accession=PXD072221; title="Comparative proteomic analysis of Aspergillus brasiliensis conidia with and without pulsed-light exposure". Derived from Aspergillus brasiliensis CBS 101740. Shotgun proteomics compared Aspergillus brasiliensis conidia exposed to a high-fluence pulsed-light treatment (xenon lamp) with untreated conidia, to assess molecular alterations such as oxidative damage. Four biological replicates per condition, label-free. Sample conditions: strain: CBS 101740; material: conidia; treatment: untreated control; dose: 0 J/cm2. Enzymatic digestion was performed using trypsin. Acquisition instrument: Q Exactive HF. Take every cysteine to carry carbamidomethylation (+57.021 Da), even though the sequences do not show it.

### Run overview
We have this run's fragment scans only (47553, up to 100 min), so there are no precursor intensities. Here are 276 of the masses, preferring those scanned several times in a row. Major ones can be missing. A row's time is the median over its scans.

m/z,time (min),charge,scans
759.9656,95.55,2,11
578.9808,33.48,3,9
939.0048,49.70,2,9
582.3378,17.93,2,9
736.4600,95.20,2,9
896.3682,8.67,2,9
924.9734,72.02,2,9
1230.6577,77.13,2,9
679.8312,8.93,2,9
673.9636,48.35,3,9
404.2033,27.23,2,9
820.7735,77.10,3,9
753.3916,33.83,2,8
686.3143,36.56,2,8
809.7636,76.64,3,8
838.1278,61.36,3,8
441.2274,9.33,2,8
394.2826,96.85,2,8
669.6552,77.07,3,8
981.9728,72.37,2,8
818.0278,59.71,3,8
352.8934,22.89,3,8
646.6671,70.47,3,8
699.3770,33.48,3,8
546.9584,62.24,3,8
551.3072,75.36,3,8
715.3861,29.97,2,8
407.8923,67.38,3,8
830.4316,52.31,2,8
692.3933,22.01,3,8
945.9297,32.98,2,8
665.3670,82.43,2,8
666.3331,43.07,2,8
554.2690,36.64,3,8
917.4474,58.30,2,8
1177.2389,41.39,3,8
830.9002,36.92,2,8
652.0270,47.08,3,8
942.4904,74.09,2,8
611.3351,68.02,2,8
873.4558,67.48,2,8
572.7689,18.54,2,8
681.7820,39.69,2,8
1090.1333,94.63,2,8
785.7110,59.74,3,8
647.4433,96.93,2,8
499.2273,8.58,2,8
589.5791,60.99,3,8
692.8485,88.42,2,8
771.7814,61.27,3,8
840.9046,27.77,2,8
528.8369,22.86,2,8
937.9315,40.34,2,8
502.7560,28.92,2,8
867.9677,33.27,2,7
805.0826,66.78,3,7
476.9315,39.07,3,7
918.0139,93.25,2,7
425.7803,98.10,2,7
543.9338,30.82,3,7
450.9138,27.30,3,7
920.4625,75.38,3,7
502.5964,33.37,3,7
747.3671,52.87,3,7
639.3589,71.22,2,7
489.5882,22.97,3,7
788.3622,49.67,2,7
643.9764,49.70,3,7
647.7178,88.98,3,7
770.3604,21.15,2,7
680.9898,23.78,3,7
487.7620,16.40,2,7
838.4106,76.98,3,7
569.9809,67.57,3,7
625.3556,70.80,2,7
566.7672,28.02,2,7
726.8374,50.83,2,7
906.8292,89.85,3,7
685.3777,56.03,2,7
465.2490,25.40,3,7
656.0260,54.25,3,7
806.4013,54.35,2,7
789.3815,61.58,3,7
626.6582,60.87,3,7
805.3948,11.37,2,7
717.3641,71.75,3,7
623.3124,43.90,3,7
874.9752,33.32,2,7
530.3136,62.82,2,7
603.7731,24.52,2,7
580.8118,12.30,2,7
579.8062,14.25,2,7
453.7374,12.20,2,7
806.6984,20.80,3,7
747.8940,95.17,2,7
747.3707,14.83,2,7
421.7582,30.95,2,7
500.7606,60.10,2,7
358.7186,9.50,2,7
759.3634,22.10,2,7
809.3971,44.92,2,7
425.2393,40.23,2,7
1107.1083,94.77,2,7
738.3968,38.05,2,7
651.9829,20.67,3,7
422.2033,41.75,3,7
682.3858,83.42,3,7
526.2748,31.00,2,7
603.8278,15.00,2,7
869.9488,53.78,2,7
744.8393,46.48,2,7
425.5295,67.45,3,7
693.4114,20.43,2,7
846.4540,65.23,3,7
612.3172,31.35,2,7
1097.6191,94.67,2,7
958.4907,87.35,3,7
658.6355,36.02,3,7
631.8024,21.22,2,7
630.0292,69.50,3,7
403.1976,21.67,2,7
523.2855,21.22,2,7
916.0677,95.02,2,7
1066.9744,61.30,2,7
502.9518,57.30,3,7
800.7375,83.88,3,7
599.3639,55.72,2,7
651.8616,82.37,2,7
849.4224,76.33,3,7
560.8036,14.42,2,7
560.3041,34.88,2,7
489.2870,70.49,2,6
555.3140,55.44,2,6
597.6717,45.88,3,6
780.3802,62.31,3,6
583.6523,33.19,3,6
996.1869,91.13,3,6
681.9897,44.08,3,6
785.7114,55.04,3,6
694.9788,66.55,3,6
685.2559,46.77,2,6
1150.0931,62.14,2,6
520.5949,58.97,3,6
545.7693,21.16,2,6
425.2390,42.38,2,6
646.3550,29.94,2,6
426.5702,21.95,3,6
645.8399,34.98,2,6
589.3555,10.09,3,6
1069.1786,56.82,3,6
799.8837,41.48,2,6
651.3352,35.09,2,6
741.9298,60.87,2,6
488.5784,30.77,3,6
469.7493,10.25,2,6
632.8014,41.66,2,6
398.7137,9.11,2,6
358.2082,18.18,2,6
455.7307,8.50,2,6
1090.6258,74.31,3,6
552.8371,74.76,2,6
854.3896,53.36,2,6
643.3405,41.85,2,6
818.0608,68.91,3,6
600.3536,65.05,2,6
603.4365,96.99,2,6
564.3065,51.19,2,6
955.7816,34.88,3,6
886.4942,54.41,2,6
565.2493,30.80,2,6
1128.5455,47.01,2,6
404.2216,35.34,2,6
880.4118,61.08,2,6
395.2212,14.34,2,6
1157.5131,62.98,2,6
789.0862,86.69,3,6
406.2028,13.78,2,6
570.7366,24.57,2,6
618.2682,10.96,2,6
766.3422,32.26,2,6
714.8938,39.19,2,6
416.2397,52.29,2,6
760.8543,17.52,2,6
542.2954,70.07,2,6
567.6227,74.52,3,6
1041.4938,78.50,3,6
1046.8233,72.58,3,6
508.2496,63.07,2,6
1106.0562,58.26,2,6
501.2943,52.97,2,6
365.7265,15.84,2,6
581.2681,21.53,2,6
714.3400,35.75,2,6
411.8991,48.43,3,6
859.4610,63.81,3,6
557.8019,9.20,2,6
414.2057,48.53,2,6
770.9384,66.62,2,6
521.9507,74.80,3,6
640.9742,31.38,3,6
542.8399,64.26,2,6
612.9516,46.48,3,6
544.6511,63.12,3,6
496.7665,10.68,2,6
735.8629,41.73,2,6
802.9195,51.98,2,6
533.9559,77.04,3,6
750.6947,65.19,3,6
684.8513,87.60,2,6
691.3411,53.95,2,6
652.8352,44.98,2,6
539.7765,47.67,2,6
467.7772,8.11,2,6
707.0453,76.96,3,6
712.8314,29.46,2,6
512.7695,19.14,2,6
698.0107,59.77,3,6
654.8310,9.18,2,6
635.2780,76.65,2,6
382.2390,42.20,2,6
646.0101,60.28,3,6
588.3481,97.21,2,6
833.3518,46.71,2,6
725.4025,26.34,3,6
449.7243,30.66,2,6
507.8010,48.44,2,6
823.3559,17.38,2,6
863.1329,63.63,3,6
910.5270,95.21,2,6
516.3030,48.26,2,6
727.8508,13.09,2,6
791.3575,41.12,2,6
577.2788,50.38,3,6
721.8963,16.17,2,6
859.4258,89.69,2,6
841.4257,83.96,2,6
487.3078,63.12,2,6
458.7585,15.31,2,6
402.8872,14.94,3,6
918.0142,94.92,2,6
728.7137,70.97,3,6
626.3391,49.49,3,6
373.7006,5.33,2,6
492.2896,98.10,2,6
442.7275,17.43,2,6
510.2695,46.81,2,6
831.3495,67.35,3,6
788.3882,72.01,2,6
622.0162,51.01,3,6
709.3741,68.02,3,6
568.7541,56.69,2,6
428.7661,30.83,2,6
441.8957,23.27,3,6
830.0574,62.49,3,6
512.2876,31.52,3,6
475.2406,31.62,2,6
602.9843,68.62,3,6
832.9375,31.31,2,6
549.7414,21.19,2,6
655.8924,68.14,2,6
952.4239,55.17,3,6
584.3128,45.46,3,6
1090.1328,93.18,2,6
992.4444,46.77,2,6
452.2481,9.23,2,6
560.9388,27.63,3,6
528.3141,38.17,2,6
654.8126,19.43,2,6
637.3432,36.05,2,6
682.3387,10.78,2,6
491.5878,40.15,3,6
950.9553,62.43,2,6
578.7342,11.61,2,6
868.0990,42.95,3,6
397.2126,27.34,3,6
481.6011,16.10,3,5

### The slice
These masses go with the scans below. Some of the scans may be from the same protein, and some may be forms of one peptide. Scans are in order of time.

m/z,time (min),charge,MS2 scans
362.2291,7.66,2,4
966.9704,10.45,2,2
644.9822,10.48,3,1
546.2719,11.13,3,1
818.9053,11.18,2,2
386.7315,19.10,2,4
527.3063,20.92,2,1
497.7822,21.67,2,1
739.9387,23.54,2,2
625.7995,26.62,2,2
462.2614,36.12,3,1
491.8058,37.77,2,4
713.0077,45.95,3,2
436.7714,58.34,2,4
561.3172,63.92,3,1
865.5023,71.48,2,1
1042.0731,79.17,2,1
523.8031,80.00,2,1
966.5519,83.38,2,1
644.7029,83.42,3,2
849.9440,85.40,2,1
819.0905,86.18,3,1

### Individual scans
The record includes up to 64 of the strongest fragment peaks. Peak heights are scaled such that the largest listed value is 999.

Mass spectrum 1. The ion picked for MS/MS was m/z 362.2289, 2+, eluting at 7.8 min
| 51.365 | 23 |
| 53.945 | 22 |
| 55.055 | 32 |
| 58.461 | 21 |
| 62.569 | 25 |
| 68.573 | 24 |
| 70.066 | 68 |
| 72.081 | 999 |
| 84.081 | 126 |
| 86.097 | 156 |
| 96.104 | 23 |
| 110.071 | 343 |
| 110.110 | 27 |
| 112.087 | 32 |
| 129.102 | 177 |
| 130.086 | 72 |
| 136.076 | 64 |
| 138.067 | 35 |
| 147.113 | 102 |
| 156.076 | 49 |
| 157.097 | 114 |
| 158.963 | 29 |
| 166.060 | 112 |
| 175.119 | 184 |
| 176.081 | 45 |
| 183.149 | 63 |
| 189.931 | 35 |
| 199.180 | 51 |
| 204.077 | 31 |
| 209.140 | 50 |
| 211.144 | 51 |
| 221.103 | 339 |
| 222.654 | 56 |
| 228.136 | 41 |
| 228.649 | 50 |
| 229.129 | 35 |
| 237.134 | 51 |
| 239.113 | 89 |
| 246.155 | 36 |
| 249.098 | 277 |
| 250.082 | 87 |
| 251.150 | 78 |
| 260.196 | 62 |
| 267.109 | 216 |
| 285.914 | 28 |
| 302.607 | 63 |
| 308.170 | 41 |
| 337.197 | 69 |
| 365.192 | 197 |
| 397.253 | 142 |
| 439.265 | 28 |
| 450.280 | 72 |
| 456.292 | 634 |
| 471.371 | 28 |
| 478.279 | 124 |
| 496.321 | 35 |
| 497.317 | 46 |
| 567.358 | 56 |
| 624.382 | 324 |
Interpreted peaks: 72.081: imm V; 84.081: imm K-NH3; 86.097: imm L/I; 110.071: imm H; 129.102: a2; 130.086: y1-NH3; 147.113: y1; 157.097: b2; 209.140: VH-CO internal; 228.136: b3; 237.134: VH internal; 251.150: HL internal; 260.196: y2; 308.170: AVH internal; 365.192: GAVH internal; 397.253: y3; 496.321: y4; 567.358: y5; 624.382: y6
Peptide: VGAVHLK (99%)
Source protein: Rieske domain-containing protein (ASPBRDRAFT_200894, A0A1L9U4J5)

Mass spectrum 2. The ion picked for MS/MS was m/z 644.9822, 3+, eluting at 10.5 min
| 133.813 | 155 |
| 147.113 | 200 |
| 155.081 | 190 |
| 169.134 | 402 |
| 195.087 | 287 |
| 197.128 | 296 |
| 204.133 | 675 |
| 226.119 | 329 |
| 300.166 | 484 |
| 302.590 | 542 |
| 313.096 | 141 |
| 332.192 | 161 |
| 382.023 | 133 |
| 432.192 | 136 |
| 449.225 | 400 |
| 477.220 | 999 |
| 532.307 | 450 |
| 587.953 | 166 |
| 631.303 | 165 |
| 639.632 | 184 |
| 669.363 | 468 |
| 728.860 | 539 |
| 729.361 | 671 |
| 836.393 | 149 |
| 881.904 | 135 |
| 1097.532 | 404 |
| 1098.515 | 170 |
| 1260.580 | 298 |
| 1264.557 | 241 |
Interpreted peaks: 147.113: y1; 155.081: b2; 169.134: PV-CO internal; 195.087: GH internal; 197.128: PV internal; 204.133: y2; 226.119: PQ internal; 332.192: y3; 449.225: a5; 477.220: b5; 532.307: y5; 669.363: y6; 728.860: y13 2+; 729.361: y13 2+ iso1; 836.393: b8; 1097.532: y10; 1260.580: y11; 1264.557: b12
Peptide: GPQGHPVYGNEQHSLQGK (99%)
Source protein: Glutamate decarboxylase (ASPBRDRAFT_46120, A0A1L9UAY6)

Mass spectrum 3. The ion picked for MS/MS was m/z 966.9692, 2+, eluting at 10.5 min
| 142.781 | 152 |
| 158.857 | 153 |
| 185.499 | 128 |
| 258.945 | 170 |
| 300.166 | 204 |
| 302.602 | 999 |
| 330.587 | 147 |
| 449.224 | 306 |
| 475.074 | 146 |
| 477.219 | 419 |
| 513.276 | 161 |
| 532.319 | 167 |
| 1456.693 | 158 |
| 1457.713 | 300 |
Interpreted peaks: 449.224: a5; 477.219: b5; 532.319: y5; 1456.693: y13
Peptide: GPQGHPVYGNEQHSLQGK (60%)
Source protein: Glutamate decarboxylase (ASPBRDRAFT_46120, A0A1L9UAY6), if the peptide is right

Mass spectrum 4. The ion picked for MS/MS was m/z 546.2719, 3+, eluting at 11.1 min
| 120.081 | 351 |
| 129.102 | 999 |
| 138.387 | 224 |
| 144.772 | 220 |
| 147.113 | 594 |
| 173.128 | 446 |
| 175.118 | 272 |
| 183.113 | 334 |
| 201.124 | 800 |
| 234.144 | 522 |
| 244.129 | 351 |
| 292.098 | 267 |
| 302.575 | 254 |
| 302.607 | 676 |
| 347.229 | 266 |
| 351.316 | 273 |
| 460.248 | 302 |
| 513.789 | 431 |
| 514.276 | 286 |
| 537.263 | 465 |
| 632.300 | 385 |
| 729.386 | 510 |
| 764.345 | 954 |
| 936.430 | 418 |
Interpreted peaks: 129.102: y1-H2O; 147.113: y1; 173.128: a2; 183.113: b2-H2O; 201.124: b2; 234.144: y2; 764.345: y8; 936.430: y10
Peptide: LSASVDKATPSSGDSSK (90%)
Source protein: Rieske domain-containing protein (ASPBRDRAFT_200894, A0A1L9U4J5)

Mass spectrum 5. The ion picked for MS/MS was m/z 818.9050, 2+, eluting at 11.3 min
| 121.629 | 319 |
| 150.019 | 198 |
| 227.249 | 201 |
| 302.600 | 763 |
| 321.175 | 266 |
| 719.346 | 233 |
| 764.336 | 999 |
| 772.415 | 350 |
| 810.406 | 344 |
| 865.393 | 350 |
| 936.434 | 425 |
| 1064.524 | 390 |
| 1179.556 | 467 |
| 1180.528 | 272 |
Interpreted peaks: 321.175: y3; 764.336: y8; 772.415: b8; 810.406: parent-NH3 2+; 865.393: y9; 936.434: y10; 1064.524: y11; 1179.556: y12
Peptide: LSASVDKATPSSGDSSK (90%)
Source protein: Rieske domain-containing protein (ASPBRDRAFT_200894, A0A1L9U4J5)

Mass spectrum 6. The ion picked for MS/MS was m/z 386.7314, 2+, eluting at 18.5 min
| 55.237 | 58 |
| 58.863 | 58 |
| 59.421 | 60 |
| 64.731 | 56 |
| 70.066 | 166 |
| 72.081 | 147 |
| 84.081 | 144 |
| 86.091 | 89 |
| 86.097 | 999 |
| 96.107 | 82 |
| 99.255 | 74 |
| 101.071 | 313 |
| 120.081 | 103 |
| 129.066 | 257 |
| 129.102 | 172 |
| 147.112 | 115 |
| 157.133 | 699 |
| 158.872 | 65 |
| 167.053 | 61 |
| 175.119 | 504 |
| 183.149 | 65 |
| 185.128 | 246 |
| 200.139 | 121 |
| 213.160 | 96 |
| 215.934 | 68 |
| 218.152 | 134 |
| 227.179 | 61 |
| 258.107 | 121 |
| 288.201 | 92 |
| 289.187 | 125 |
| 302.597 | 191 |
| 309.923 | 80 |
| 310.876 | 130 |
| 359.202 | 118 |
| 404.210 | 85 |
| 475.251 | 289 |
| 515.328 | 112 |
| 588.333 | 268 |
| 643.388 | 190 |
Interpreted peaks: 84.081: imm K-NH3; 86.097: imm L/I; 129.102: y1-H2O; 147.112: y1; 157.133: a2; 185.128: b2; 200.139: y2-H2O; 218.152: y2; 258.107: ADA internal; 289.187: y3; 404.210: y4; 475.251: y5; 588.333: y6
Peptide: ALIADAAK (99%)
Source protein: Rieske domain-containing protein (ASPBRDRAFT_200894, A0A1L9U4J5)

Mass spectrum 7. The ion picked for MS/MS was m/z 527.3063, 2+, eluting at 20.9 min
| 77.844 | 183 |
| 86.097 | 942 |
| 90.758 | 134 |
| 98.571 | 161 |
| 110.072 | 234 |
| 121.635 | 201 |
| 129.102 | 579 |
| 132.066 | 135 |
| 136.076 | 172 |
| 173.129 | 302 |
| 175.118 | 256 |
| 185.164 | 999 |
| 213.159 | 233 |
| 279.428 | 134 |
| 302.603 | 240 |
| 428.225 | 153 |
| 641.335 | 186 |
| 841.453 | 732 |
Interpreted peaks: 86.097: imm L/I; 110.072: imm H; 129.102: y1-H2O; 185.164: a2; 213.159: b2; 428.225: y4; 641.335: y6; 841.453: y8
Peptide: VISINVSGHK (90%)
Source protein: Glutamate decarboxylase (ASPBRDRAFT_46120, A0A1L9UAY6)

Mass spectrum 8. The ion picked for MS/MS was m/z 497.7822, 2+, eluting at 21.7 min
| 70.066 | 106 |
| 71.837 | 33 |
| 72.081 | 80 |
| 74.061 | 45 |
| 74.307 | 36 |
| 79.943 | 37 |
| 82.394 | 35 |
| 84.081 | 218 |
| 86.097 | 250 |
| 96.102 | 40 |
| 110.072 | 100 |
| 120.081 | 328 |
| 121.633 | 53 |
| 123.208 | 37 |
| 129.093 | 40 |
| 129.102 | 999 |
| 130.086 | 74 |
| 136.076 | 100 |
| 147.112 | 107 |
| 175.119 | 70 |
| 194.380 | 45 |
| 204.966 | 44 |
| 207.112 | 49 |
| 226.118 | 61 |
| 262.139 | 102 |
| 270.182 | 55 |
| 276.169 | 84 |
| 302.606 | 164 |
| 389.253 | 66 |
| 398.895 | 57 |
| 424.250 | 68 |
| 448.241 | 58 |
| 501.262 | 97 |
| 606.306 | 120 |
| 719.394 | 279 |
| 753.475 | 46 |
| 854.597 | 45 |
Interpreted peaks: 72.081: imm V; 84.081: imm K-NH3; 86.097: imm L/I; 120.081: imm F; 129.102: y1-H2O; 130.086: y1-NH3; 147.112: y1; 262.139: y2; 276.169: b2; 389.253: b3; 424.250: y8 2+; 448.241: y4; 501.262: y5-H2O; 606.306: y6; 719.394: y7
Peptide: FKLSASVDK (99%)
Source protein: Rieske domain-containing protein (ASPBRDRAFT_200894, A0A1L9U4J5)

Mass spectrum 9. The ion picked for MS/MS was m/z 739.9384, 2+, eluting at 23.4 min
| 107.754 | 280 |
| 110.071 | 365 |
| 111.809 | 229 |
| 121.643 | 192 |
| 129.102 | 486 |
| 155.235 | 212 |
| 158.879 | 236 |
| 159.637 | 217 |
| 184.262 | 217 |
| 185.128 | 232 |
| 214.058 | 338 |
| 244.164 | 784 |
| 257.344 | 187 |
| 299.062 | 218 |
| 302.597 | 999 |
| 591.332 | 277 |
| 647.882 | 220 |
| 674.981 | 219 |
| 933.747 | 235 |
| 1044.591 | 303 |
Interpreted peaks: 110.071: imm H; 129.102: y1-H2O; 185.128: b2; 244.164: y2; 591.332: y11 2+; 1044.591: y10
Peptide: AIIHSGSLQSLKPK (90%)
Source protein: Rieske domain-containing protein (ASPBRDRAFT_200894, A0A1L9U4J5)

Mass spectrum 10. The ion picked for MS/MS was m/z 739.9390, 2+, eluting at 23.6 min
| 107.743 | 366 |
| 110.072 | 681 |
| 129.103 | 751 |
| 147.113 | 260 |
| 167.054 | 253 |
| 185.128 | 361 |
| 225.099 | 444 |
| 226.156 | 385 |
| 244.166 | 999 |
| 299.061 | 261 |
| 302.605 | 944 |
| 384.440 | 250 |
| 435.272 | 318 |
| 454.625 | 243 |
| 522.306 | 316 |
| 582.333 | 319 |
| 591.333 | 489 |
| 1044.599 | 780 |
The same precursor as scan 9 and at about the same time. Recurring here: that scan's b2, y2, y10 and y11 2+.
Interpreted peaks: 110.072: imm H; 129.103: y1-H2O; 147.113: y1; 185.128: b2; 225.099: HS internal; 226.156: y2-H2O; 244.166: y2; 435.272: b4; 522.306: b5; 582.333: y11-H2O 2+; 591.333: y11 2+; 1044.599: y10
Peptide: AIIHSGSLQSLKPK (90%)
Source protein: Rieske domain-containing protein (ASPBRDRAFT_200894, A0A1L9U4J5)

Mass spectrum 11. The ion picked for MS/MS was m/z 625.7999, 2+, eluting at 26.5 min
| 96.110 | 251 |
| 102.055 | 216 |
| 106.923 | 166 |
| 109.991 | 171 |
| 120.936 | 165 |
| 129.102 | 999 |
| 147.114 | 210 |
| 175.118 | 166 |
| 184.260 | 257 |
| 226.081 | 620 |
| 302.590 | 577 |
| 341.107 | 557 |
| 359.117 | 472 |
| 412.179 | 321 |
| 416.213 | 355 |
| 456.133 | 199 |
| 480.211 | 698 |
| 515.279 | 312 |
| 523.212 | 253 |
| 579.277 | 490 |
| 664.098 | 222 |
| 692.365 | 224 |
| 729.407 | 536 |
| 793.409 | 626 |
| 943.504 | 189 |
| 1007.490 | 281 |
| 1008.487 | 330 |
Interpreted peaks: 102.055: a1; 129.102: y1-H2O; 147.114: y1; 226.081: b2-H2O; 341.107: b3-H2O; 359.117: b3; 416.213: y4-CH4SO; 480.211: y4; 515.279: y5-CH4SO; 579.277: y5; 692.365: y6; 729.407: y7-CH4SO; 793.409: y7; 943.504: y9-CH4SO; 1007.490: y9; 1008.487: y9 iso1
Peptide: ENDVTIVGM(ox)EK (99%)
Source protein: Rieske domain-containing protein (ASPBRDRAFT_200894, A0A1L9U4J5)

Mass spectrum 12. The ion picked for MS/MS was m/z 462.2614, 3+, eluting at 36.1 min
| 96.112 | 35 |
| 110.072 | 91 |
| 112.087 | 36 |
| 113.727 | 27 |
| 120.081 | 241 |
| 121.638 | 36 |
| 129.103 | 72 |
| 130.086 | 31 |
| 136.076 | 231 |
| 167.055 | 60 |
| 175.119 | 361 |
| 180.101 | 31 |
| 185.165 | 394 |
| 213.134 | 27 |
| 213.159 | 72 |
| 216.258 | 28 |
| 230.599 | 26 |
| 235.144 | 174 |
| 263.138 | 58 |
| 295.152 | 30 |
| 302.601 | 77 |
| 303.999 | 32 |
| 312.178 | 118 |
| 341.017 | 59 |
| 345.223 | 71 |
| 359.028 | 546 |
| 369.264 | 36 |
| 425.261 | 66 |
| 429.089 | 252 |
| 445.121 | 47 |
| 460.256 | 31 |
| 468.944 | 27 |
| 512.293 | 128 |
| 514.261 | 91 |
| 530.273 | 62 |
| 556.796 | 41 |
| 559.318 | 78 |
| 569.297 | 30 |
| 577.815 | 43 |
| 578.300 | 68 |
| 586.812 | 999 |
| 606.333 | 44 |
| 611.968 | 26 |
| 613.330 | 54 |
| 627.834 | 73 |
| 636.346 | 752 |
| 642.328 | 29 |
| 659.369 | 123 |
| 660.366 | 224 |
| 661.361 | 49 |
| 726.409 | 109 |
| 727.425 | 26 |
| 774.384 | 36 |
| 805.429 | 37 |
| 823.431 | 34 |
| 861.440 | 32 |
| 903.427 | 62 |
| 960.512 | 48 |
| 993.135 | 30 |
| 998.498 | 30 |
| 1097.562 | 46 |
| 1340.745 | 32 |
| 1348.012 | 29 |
Interpreted peaks: 110.072: imm H; 112.087: imm R-NH3; 120.081: imm F; 175.119: y1; 185.165: a2; 213.134: y3 2+; 213.159: b2; 295.152: y2-NH3; 312.178: y2; 425.261: y3; 512.293: y4; 514.261: LRED internal; 530.273: y8 2+; 578.300: y9-NH3 2+; 586.812: y9 2+; 627.834: y10-NH3 2+; 636.346: y10 2+; 642.328: y5-NH3; 659.369: y5; 726.409: b6; 774.384: y6; 903.427: y7; 960.512: b8
Peptide: IVLREDFSLHR (99%)
Source protein: Glutamate decarboxylase (ASPBRDRAFT_46120, A0A1L9UAY6)

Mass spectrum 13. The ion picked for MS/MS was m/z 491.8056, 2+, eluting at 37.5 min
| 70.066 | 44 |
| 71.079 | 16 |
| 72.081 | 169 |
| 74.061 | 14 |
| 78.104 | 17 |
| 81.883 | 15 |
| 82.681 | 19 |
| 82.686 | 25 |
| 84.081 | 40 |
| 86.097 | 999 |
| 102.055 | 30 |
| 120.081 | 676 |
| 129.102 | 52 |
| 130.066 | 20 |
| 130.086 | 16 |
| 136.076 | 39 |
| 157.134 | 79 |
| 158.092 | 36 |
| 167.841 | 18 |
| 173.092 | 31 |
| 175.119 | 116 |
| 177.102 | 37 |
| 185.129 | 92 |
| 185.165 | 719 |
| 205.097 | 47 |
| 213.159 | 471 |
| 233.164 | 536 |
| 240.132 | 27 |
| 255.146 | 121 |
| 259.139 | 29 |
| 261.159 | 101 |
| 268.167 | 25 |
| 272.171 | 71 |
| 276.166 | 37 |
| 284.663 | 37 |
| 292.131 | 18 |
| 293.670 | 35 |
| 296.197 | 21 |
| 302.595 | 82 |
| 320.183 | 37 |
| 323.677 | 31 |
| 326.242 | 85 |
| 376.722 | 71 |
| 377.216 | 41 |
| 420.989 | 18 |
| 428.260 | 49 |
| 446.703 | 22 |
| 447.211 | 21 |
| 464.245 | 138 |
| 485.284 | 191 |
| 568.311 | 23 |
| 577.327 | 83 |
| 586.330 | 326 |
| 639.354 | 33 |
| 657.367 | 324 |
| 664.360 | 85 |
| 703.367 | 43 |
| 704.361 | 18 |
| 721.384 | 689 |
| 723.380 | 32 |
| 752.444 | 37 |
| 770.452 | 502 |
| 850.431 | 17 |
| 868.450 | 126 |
Interpreted peaks: 70.066: imm P; 72.081: imm V; 74.061: imm T; 86.097: imm L/I; 157.134: LA-CO internal; 158.092: y1-NH3; 173.092: AT internal; 175.119: y1; 185.129: LA internal; 185.165: a2; 213.159: b2; 255.146: y2-NH3; 272.171: y2; 284.663: y6-H2O 2+; 293.670: y6 2+; 320.183: y7-H2O 2+; 326.242: b3; 376.722: y8-H2O 2+; 377.216: y8-NH3 2+; 428.260: y4; 485.284: y5; 586.330: y6; 639.354: y7-H2O; 657.367: y7; 752.444: y8-H2O; 770.452: y8
Peptide: LVLATGGVPR (99%)
Source protein: Rieske domain-containing protein (ASPBRDRAFT_200894, A0A1L9U4J5)

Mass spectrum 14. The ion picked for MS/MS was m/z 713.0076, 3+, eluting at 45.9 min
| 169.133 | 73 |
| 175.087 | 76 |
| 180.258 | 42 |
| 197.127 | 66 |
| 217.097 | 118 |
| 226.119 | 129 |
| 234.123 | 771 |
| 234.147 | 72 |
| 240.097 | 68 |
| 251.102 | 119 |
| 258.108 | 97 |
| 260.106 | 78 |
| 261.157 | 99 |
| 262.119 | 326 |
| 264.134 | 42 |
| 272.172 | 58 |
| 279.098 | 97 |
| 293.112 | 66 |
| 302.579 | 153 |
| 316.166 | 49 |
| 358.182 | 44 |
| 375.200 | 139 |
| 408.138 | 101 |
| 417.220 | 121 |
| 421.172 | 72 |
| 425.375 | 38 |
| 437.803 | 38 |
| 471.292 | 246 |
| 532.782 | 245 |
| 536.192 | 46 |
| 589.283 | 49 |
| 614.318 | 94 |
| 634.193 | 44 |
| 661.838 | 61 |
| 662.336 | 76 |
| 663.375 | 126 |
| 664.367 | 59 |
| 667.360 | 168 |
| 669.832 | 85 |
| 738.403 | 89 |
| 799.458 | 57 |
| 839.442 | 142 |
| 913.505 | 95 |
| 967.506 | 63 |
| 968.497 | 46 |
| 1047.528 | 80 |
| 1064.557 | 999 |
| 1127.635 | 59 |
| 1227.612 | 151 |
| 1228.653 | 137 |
Interpreted peaks: 226.119: PQ internal; 234.123: a2; 240.097: EQ-H2O internal; 251.102: DY-CO internal; 258.108: EQ internal; 261.157: FI internal; 262.119: b2; 279.098: DY internal; 293.112: YE internal; 358.182: b3-NH3; 375.200: b3; 408.138: DYE internal; 417.220: y3; 421.172: YEQ internal; 532.782: y9 2+; 614.318: y10 2+; 667.360: y5; 669.832: y11-NH3 2+; 738.403: y6; 839.442: y7; 967.506: y8; 1047.528: y9-NH3; 1064.557: y9; 1227.612: y10
Peptide: NFIDYEQYPQTAHIQNR (99%)
Source protein: Glutamate decarboxylase (ASPBRDRAFT_46120, A0A1L9UAY6)

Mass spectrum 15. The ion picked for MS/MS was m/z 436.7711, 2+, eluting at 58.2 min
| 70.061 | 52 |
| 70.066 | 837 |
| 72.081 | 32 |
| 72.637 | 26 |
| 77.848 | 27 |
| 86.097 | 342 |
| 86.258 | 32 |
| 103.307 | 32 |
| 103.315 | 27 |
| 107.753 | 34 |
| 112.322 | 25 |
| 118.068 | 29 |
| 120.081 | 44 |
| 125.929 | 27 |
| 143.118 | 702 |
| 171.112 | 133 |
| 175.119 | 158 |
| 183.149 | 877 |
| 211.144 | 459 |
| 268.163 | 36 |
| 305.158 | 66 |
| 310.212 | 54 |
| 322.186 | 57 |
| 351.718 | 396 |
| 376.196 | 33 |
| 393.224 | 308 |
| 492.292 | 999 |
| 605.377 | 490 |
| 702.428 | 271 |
Interpreted peaks: 70.066: imm P; 72.081: imm V; 86.097: imm L/I; 120.081: imm F; 143.118: a2; 171.112: b2; 175.119: y1; 183.149: LP-CO internal; 211.144: LP internal; 268.163: b3; 305.158: y2-NH3; 310.212: PLV internal; 322.186: y2; 351.718: y6 2+; 376.196: y3-NH3; 393.224: y3; 492.292: y4; 605.377: y5; 702.428: y6
Peptide: GLPLVAFR (99%)
Source protein: Glutamate decarboxylase (ASPBRDRAFT_46120, A0A1L9UAY6)

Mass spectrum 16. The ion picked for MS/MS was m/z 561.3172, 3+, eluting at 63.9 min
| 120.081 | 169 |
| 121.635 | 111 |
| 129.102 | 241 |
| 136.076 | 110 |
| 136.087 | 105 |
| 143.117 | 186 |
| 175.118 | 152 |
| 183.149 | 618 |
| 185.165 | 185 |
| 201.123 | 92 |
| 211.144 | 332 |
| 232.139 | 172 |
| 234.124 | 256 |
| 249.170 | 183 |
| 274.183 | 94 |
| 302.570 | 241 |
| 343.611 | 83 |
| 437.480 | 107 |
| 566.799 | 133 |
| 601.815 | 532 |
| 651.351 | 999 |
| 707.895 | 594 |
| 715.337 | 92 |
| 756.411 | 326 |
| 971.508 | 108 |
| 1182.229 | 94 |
Interpreted peaks: 120.081: imm F; 143.117: a2; 175.118: y1; 183.149: LP-CO internal; 211.144: LP internal; 232.139: y2; 601.815: y10 2+; 651.351: y11 2+; 707.895: y12 2+; 715.337: y6; 756.411: y13 2+
Peptide: GLPLVAFRLPEQEGR (99%)
Source protein: Glutamate decarboxylase (ASPBRDRAFT_46120, A0A1L9UAY6)

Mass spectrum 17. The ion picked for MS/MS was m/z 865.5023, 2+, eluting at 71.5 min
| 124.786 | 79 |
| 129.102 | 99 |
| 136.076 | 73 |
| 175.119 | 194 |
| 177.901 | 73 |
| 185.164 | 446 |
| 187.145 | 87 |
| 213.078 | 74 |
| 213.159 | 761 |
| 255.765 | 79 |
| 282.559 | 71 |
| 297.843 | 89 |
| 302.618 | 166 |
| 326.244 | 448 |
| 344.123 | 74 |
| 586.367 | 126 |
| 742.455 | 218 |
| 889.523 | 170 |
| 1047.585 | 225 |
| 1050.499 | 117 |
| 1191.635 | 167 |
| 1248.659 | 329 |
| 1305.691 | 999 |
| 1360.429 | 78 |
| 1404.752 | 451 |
Interpreted peaks: 175.119: y1; 185.164: a2; 213.159: b2; 326.244: b3; 586.367: y5; 742.455: y7; 889.523: y8; 1047.585: y10; 1191.635: y12; 1248.659: y13; 1305.691: y14; 1404.752: y15
Peptide: LVIVGGGSGTFGVVQAIR (99%)
Source protein: Rieske domain-containing protein (ASPBRDRAFT_200894, A0A1L9U4J5)

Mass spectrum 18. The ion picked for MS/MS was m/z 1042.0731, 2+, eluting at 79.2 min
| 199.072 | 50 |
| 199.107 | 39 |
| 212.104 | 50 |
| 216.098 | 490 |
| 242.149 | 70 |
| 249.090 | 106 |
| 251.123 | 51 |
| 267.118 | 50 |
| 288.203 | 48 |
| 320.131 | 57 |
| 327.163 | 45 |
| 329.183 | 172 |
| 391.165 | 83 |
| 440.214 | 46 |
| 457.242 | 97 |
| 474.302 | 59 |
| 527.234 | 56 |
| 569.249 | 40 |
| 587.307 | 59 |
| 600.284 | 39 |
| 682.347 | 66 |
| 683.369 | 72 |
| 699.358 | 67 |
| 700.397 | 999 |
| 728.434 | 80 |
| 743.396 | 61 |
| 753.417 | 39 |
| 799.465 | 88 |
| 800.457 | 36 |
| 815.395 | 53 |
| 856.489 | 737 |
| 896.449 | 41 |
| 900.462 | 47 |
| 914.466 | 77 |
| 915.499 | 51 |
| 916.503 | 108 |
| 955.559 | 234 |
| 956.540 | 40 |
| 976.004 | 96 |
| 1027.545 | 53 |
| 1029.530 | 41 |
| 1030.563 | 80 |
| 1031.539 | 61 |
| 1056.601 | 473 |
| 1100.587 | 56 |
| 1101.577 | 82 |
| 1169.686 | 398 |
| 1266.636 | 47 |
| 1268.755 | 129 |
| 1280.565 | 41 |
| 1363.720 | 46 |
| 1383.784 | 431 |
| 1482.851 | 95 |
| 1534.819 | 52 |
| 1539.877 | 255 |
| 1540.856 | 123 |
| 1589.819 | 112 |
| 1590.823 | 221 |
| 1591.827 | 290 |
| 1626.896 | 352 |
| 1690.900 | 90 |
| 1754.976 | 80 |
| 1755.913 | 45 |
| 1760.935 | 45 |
Interpreted peaks: 199.072: b2-NH3; 216.098: b2; 242.149: QI internal; 288.203: y2; 329.183: b3; 440.214: b4-NH3; 457.242: b4; 474.302: y4; 682.347: b7-H2O; 683.369: y6-NH3; 700.397: y6; 799.465: y7; 815.395: b8; 856.489: y8; 896.449: b9-H2O; 914.466: b9; 955.559: y9; 1027.545: b10; 1056.601: y10; 1169.686: y11; 1268.755: y12; 1383.784: y13; 1482.851: y14; 1539.877: y15; 1591.827: b16-H2O; 1626.896: y16; 1754.976: y17
Peptide: SQIQSGVDVLTVGVPESVRI (99%)
Source protein: Rieske domain-containing protein (ASPBRDRAFT_200894, A0A1L9U4J5)

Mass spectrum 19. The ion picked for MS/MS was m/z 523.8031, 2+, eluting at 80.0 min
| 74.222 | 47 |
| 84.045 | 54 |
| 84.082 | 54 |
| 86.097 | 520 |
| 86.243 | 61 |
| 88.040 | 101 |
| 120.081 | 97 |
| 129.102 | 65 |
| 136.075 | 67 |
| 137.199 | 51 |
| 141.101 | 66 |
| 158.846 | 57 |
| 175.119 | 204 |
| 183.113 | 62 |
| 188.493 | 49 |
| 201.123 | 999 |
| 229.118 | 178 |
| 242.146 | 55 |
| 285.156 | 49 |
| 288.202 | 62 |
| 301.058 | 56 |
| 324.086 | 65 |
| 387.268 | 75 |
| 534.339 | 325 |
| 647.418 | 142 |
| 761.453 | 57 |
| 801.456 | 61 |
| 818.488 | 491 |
Interpreted peaks: 86.097: imm L/I; 88.040: a1; 120.081: imm F; 175.119: y1; 201.123: a2; 229.118: b2; 285.156: LGN internal; 288.202: y2; 387.268: y3; 534.339: y4; 647.418: y5; 801.456: y7-NH3; 818.488: y7
Peptide: DLGNIFVLR (99%)
Source protein: Rieske domain-containing protein (ASPBRDRAFT_200894, A0A1L9U4J5)

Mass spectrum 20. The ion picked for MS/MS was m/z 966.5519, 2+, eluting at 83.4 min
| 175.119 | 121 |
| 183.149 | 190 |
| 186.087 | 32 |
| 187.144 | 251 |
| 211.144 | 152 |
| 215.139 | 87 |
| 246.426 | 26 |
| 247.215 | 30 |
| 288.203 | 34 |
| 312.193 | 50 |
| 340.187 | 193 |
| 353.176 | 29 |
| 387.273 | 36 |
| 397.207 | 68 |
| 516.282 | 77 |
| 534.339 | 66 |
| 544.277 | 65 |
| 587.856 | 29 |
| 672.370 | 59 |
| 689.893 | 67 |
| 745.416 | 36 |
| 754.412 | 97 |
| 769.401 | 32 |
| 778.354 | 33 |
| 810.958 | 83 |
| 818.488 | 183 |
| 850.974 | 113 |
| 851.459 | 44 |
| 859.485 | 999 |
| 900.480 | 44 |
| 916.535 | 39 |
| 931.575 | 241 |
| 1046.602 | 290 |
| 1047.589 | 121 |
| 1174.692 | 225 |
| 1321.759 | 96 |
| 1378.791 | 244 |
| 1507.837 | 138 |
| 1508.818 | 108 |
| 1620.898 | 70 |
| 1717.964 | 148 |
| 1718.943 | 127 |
Relative to scan 19, the neutral mass is about 885.50 Da heavier. Recurring here: that scan's y1, y2, y3, y4 and y7.
Interpreted peaks: 175.119: y1; 183.149: LP-CO internal; 187.144: a2; 211.144: LP internal; 215.139: b2; 288.203: y2; 312.193: b3; 340.187: PLE internal; 387.273: y3; 397.207: PLEG internal; 534.339: y4; 544.277: PLEGF internal; 587.856: y10 2+; 672.370: PLEGFK internal; 689.893: y12 2+; 745.416: y13-H2O 2+; 754.412: y13 2+; 810.958: y14 2+; 818.488: y7; 850.974: y15-NH3 2+; 859.485: y15 2+; 931.575: y8; 1046.602: y9; 1174.692: y10; 1321.759: y11; 1378.791: y12; 1507.837: y13; 1620.898: y14; 1717.964: y15
Peptide: TLPLEGFKDLGNIFVLR (99%)
Source protein: Rieske domain-containing protein (ASPBRDRAFT_200894, A0A1L9U4J5)

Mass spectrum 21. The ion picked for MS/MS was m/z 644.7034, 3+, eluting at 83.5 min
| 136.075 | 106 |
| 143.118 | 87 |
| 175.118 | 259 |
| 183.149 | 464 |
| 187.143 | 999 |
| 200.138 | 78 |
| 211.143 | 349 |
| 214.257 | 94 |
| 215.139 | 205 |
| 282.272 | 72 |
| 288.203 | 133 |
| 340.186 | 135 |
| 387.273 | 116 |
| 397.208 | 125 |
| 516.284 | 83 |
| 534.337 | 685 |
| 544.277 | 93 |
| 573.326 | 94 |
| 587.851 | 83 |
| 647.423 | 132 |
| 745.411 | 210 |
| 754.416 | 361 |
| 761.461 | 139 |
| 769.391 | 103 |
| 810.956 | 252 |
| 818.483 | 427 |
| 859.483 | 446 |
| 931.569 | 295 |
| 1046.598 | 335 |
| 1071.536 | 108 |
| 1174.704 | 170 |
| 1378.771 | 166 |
The same neutral mass as scan 20, in a different charge state and at about the same time. Shared peaks include that scan's y8, y9, y10, y10 2+, y12, y13 2+, y14 2+ and y15 2+.
Interpreted peaks: 175.118: y1; 183.149: LP-CO internal; 187.143: a2; 211.143: LP internal; 215.139: b2; 288.203: y2; 340.186: PLE internal; 387.273: y3; 397.208: PLEG internal; 534.337: y4; 544.277: PLEGF internal; 573.326: y15 3+; 587.851: y10 2+; 647.423: y5; 745.411: y13-H2O 2+; 754.416: y13 2+; 761.461: y6; 810.956: y14 2+; 818.483: y7; 859.483: y15 2+; 931.569: y8; 1046.598: y9; 1174.704: y10; 1378.771: y12
Peptide: TLPLEGFKDLGNIFVLR (99%)
Source protein: Rieske domain-containing protein (ASPBRDRAFT_200894, A0A1L9U4J5)

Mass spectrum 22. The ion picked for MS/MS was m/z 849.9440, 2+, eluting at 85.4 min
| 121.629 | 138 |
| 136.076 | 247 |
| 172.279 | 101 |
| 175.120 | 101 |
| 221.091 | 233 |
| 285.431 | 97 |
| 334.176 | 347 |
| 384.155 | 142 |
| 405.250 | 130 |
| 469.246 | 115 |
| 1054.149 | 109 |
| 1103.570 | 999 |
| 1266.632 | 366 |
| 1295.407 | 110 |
Interpreted peaks: 136.076: imm Y; 175.120: y1; 221.091: b2; 334.176: b3; 1103.570: y9; 1266.632: y10
Peptide: YGLVYPGVGWVFWR (90%)
Source protein: Glutamate decarboxylase (ASPBRDRAFT_46120, A0A1L9UAY6)

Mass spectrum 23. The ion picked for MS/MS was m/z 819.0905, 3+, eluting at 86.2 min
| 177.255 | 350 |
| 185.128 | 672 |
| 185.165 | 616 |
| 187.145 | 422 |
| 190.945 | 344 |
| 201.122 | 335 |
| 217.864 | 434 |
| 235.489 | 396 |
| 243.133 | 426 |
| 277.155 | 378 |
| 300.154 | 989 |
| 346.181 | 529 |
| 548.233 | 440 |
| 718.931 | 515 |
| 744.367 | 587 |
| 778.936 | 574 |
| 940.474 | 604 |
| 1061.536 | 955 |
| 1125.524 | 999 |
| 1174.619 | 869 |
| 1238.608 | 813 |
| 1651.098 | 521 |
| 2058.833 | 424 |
Interpreted peaks: 185.128: b2; 300.154: b3; 346.181: y4; 548.233: y6; 940.474: y18 2+; 1125.524: y11; 1238.608: y12
Peptide: IADYLAAELEKLGFIIM(ox)SDGGGR (90%)
Source protein: Glutamate decarboxylase (ASPBRDRAFT_46120, A0A1L9UAY6)

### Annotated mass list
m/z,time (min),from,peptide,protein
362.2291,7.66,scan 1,VGAVHLK,Rieske domain-containing protein (A0A1L9U4J5)
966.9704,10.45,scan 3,GPQGHPVYGNEQHSLQGK (uncertain),"Glutamate decarboxylase (A0A1L9UAY6), if the peptide is right"
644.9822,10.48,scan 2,GPQGHPVYGNEQHSLQGK,Glutamate decarboxylase (A0A1L9UAY6)
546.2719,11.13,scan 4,LSASVDKATPSSGDSSK,Rieske domain-containing protein (A0A1L9U4J5)
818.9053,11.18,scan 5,LSASVDKATPSSGDSSK,Rieske domain-containing protein (A0A1L9U4J5)
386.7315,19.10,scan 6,ALIADAAK,Rieske domain-containing protein (A0A1L9U4J5)
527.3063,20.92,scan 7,VISINVSGHK,Glutamate decarboxylase (A0A1L9UAY6)
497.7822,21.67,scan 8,FKLSASVDK,Rieske domain-containing protein (A0A1L9U4J5)
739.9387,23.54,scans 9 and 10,AIIHSGSLQSLKPK,Rieske domain-containing protein (A0A1L9U4J5)
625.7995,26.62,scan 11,ENDVTIVGM(ox)EK,Rieske domain-containing protein (A0A1L9U4J5)
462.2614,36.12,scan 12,IVLREDFSLHR,Glutamate decarboxylase (A0A1L9UAY6)
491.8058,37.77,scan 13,LVLATGGVPR,Rieske domain-containing protein (A0A1L9U4J5)
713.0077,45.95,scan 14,NFIDYEQYPQTAHIQNR,Glutamate decarboxylase (A0A1L9UAY6)
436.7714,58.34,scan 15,GLPLVAFR,Glutamate decarboxylase (A0A1L9UAY6)
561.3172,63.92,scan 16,GLPLVAFRLPEQEGR,Glutamate decarboxylase (A0A1L9UAY6)
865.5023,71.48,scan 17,LVIVGGGSGTFGVVQAIR,Rieske domain-containing protein (A0A1L9U4J5)
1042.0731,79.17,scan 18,SQIQSGVDVLTVGVPESVRI,Rieske domain-containing protein (A0A1L9U4J5)
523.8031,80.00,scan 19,DLGNIFVLR,Rieske domain-containing protein (A0A1L9U4J5)
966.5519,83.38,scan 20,TLPLEGFKDLGNIFVLR,Rieske domain-containing protein (A0A1L9U4J5)
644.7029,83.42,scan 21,TLPLEGFKDLGNIFVLR,Rieske domain-containing protein (A0A1L9U4J5)
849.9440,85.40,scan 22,YGLVYPGVGWVFWR,Glutamate decarboxylase (A0A1L9UAY6)
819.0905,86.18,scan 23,IADYLAAELEKLGFIIM(ox)SDGGGR,Glutamate decarboxylase (A0A1L9UAY6)

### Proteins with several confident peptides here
- Scans 1, 4, 5, 6, 8, 9, 10, 11, 13, 17, 18, 19, 20 and 21: 11 peptides of Rieske domain-containing protein (ASPBRDRAFT_200894, A0A1L9U4J5). These scans cover residues 133-150, 177-184, 228-254, 293-303, 329-354, 448-461 and 537-556 of its 556 residues.
- Scans 2, 7, 12, 14, 15, 16, 22 and 23: 8 peptides of Glutamate decarboxylase (ASPBRDRAFT_46120, A0A1L9UAY6). These scans cover residues 98-114, 283-306, 365-402, 437-447 and 484-501 of its 509 residues. Scan 3 may belong here too.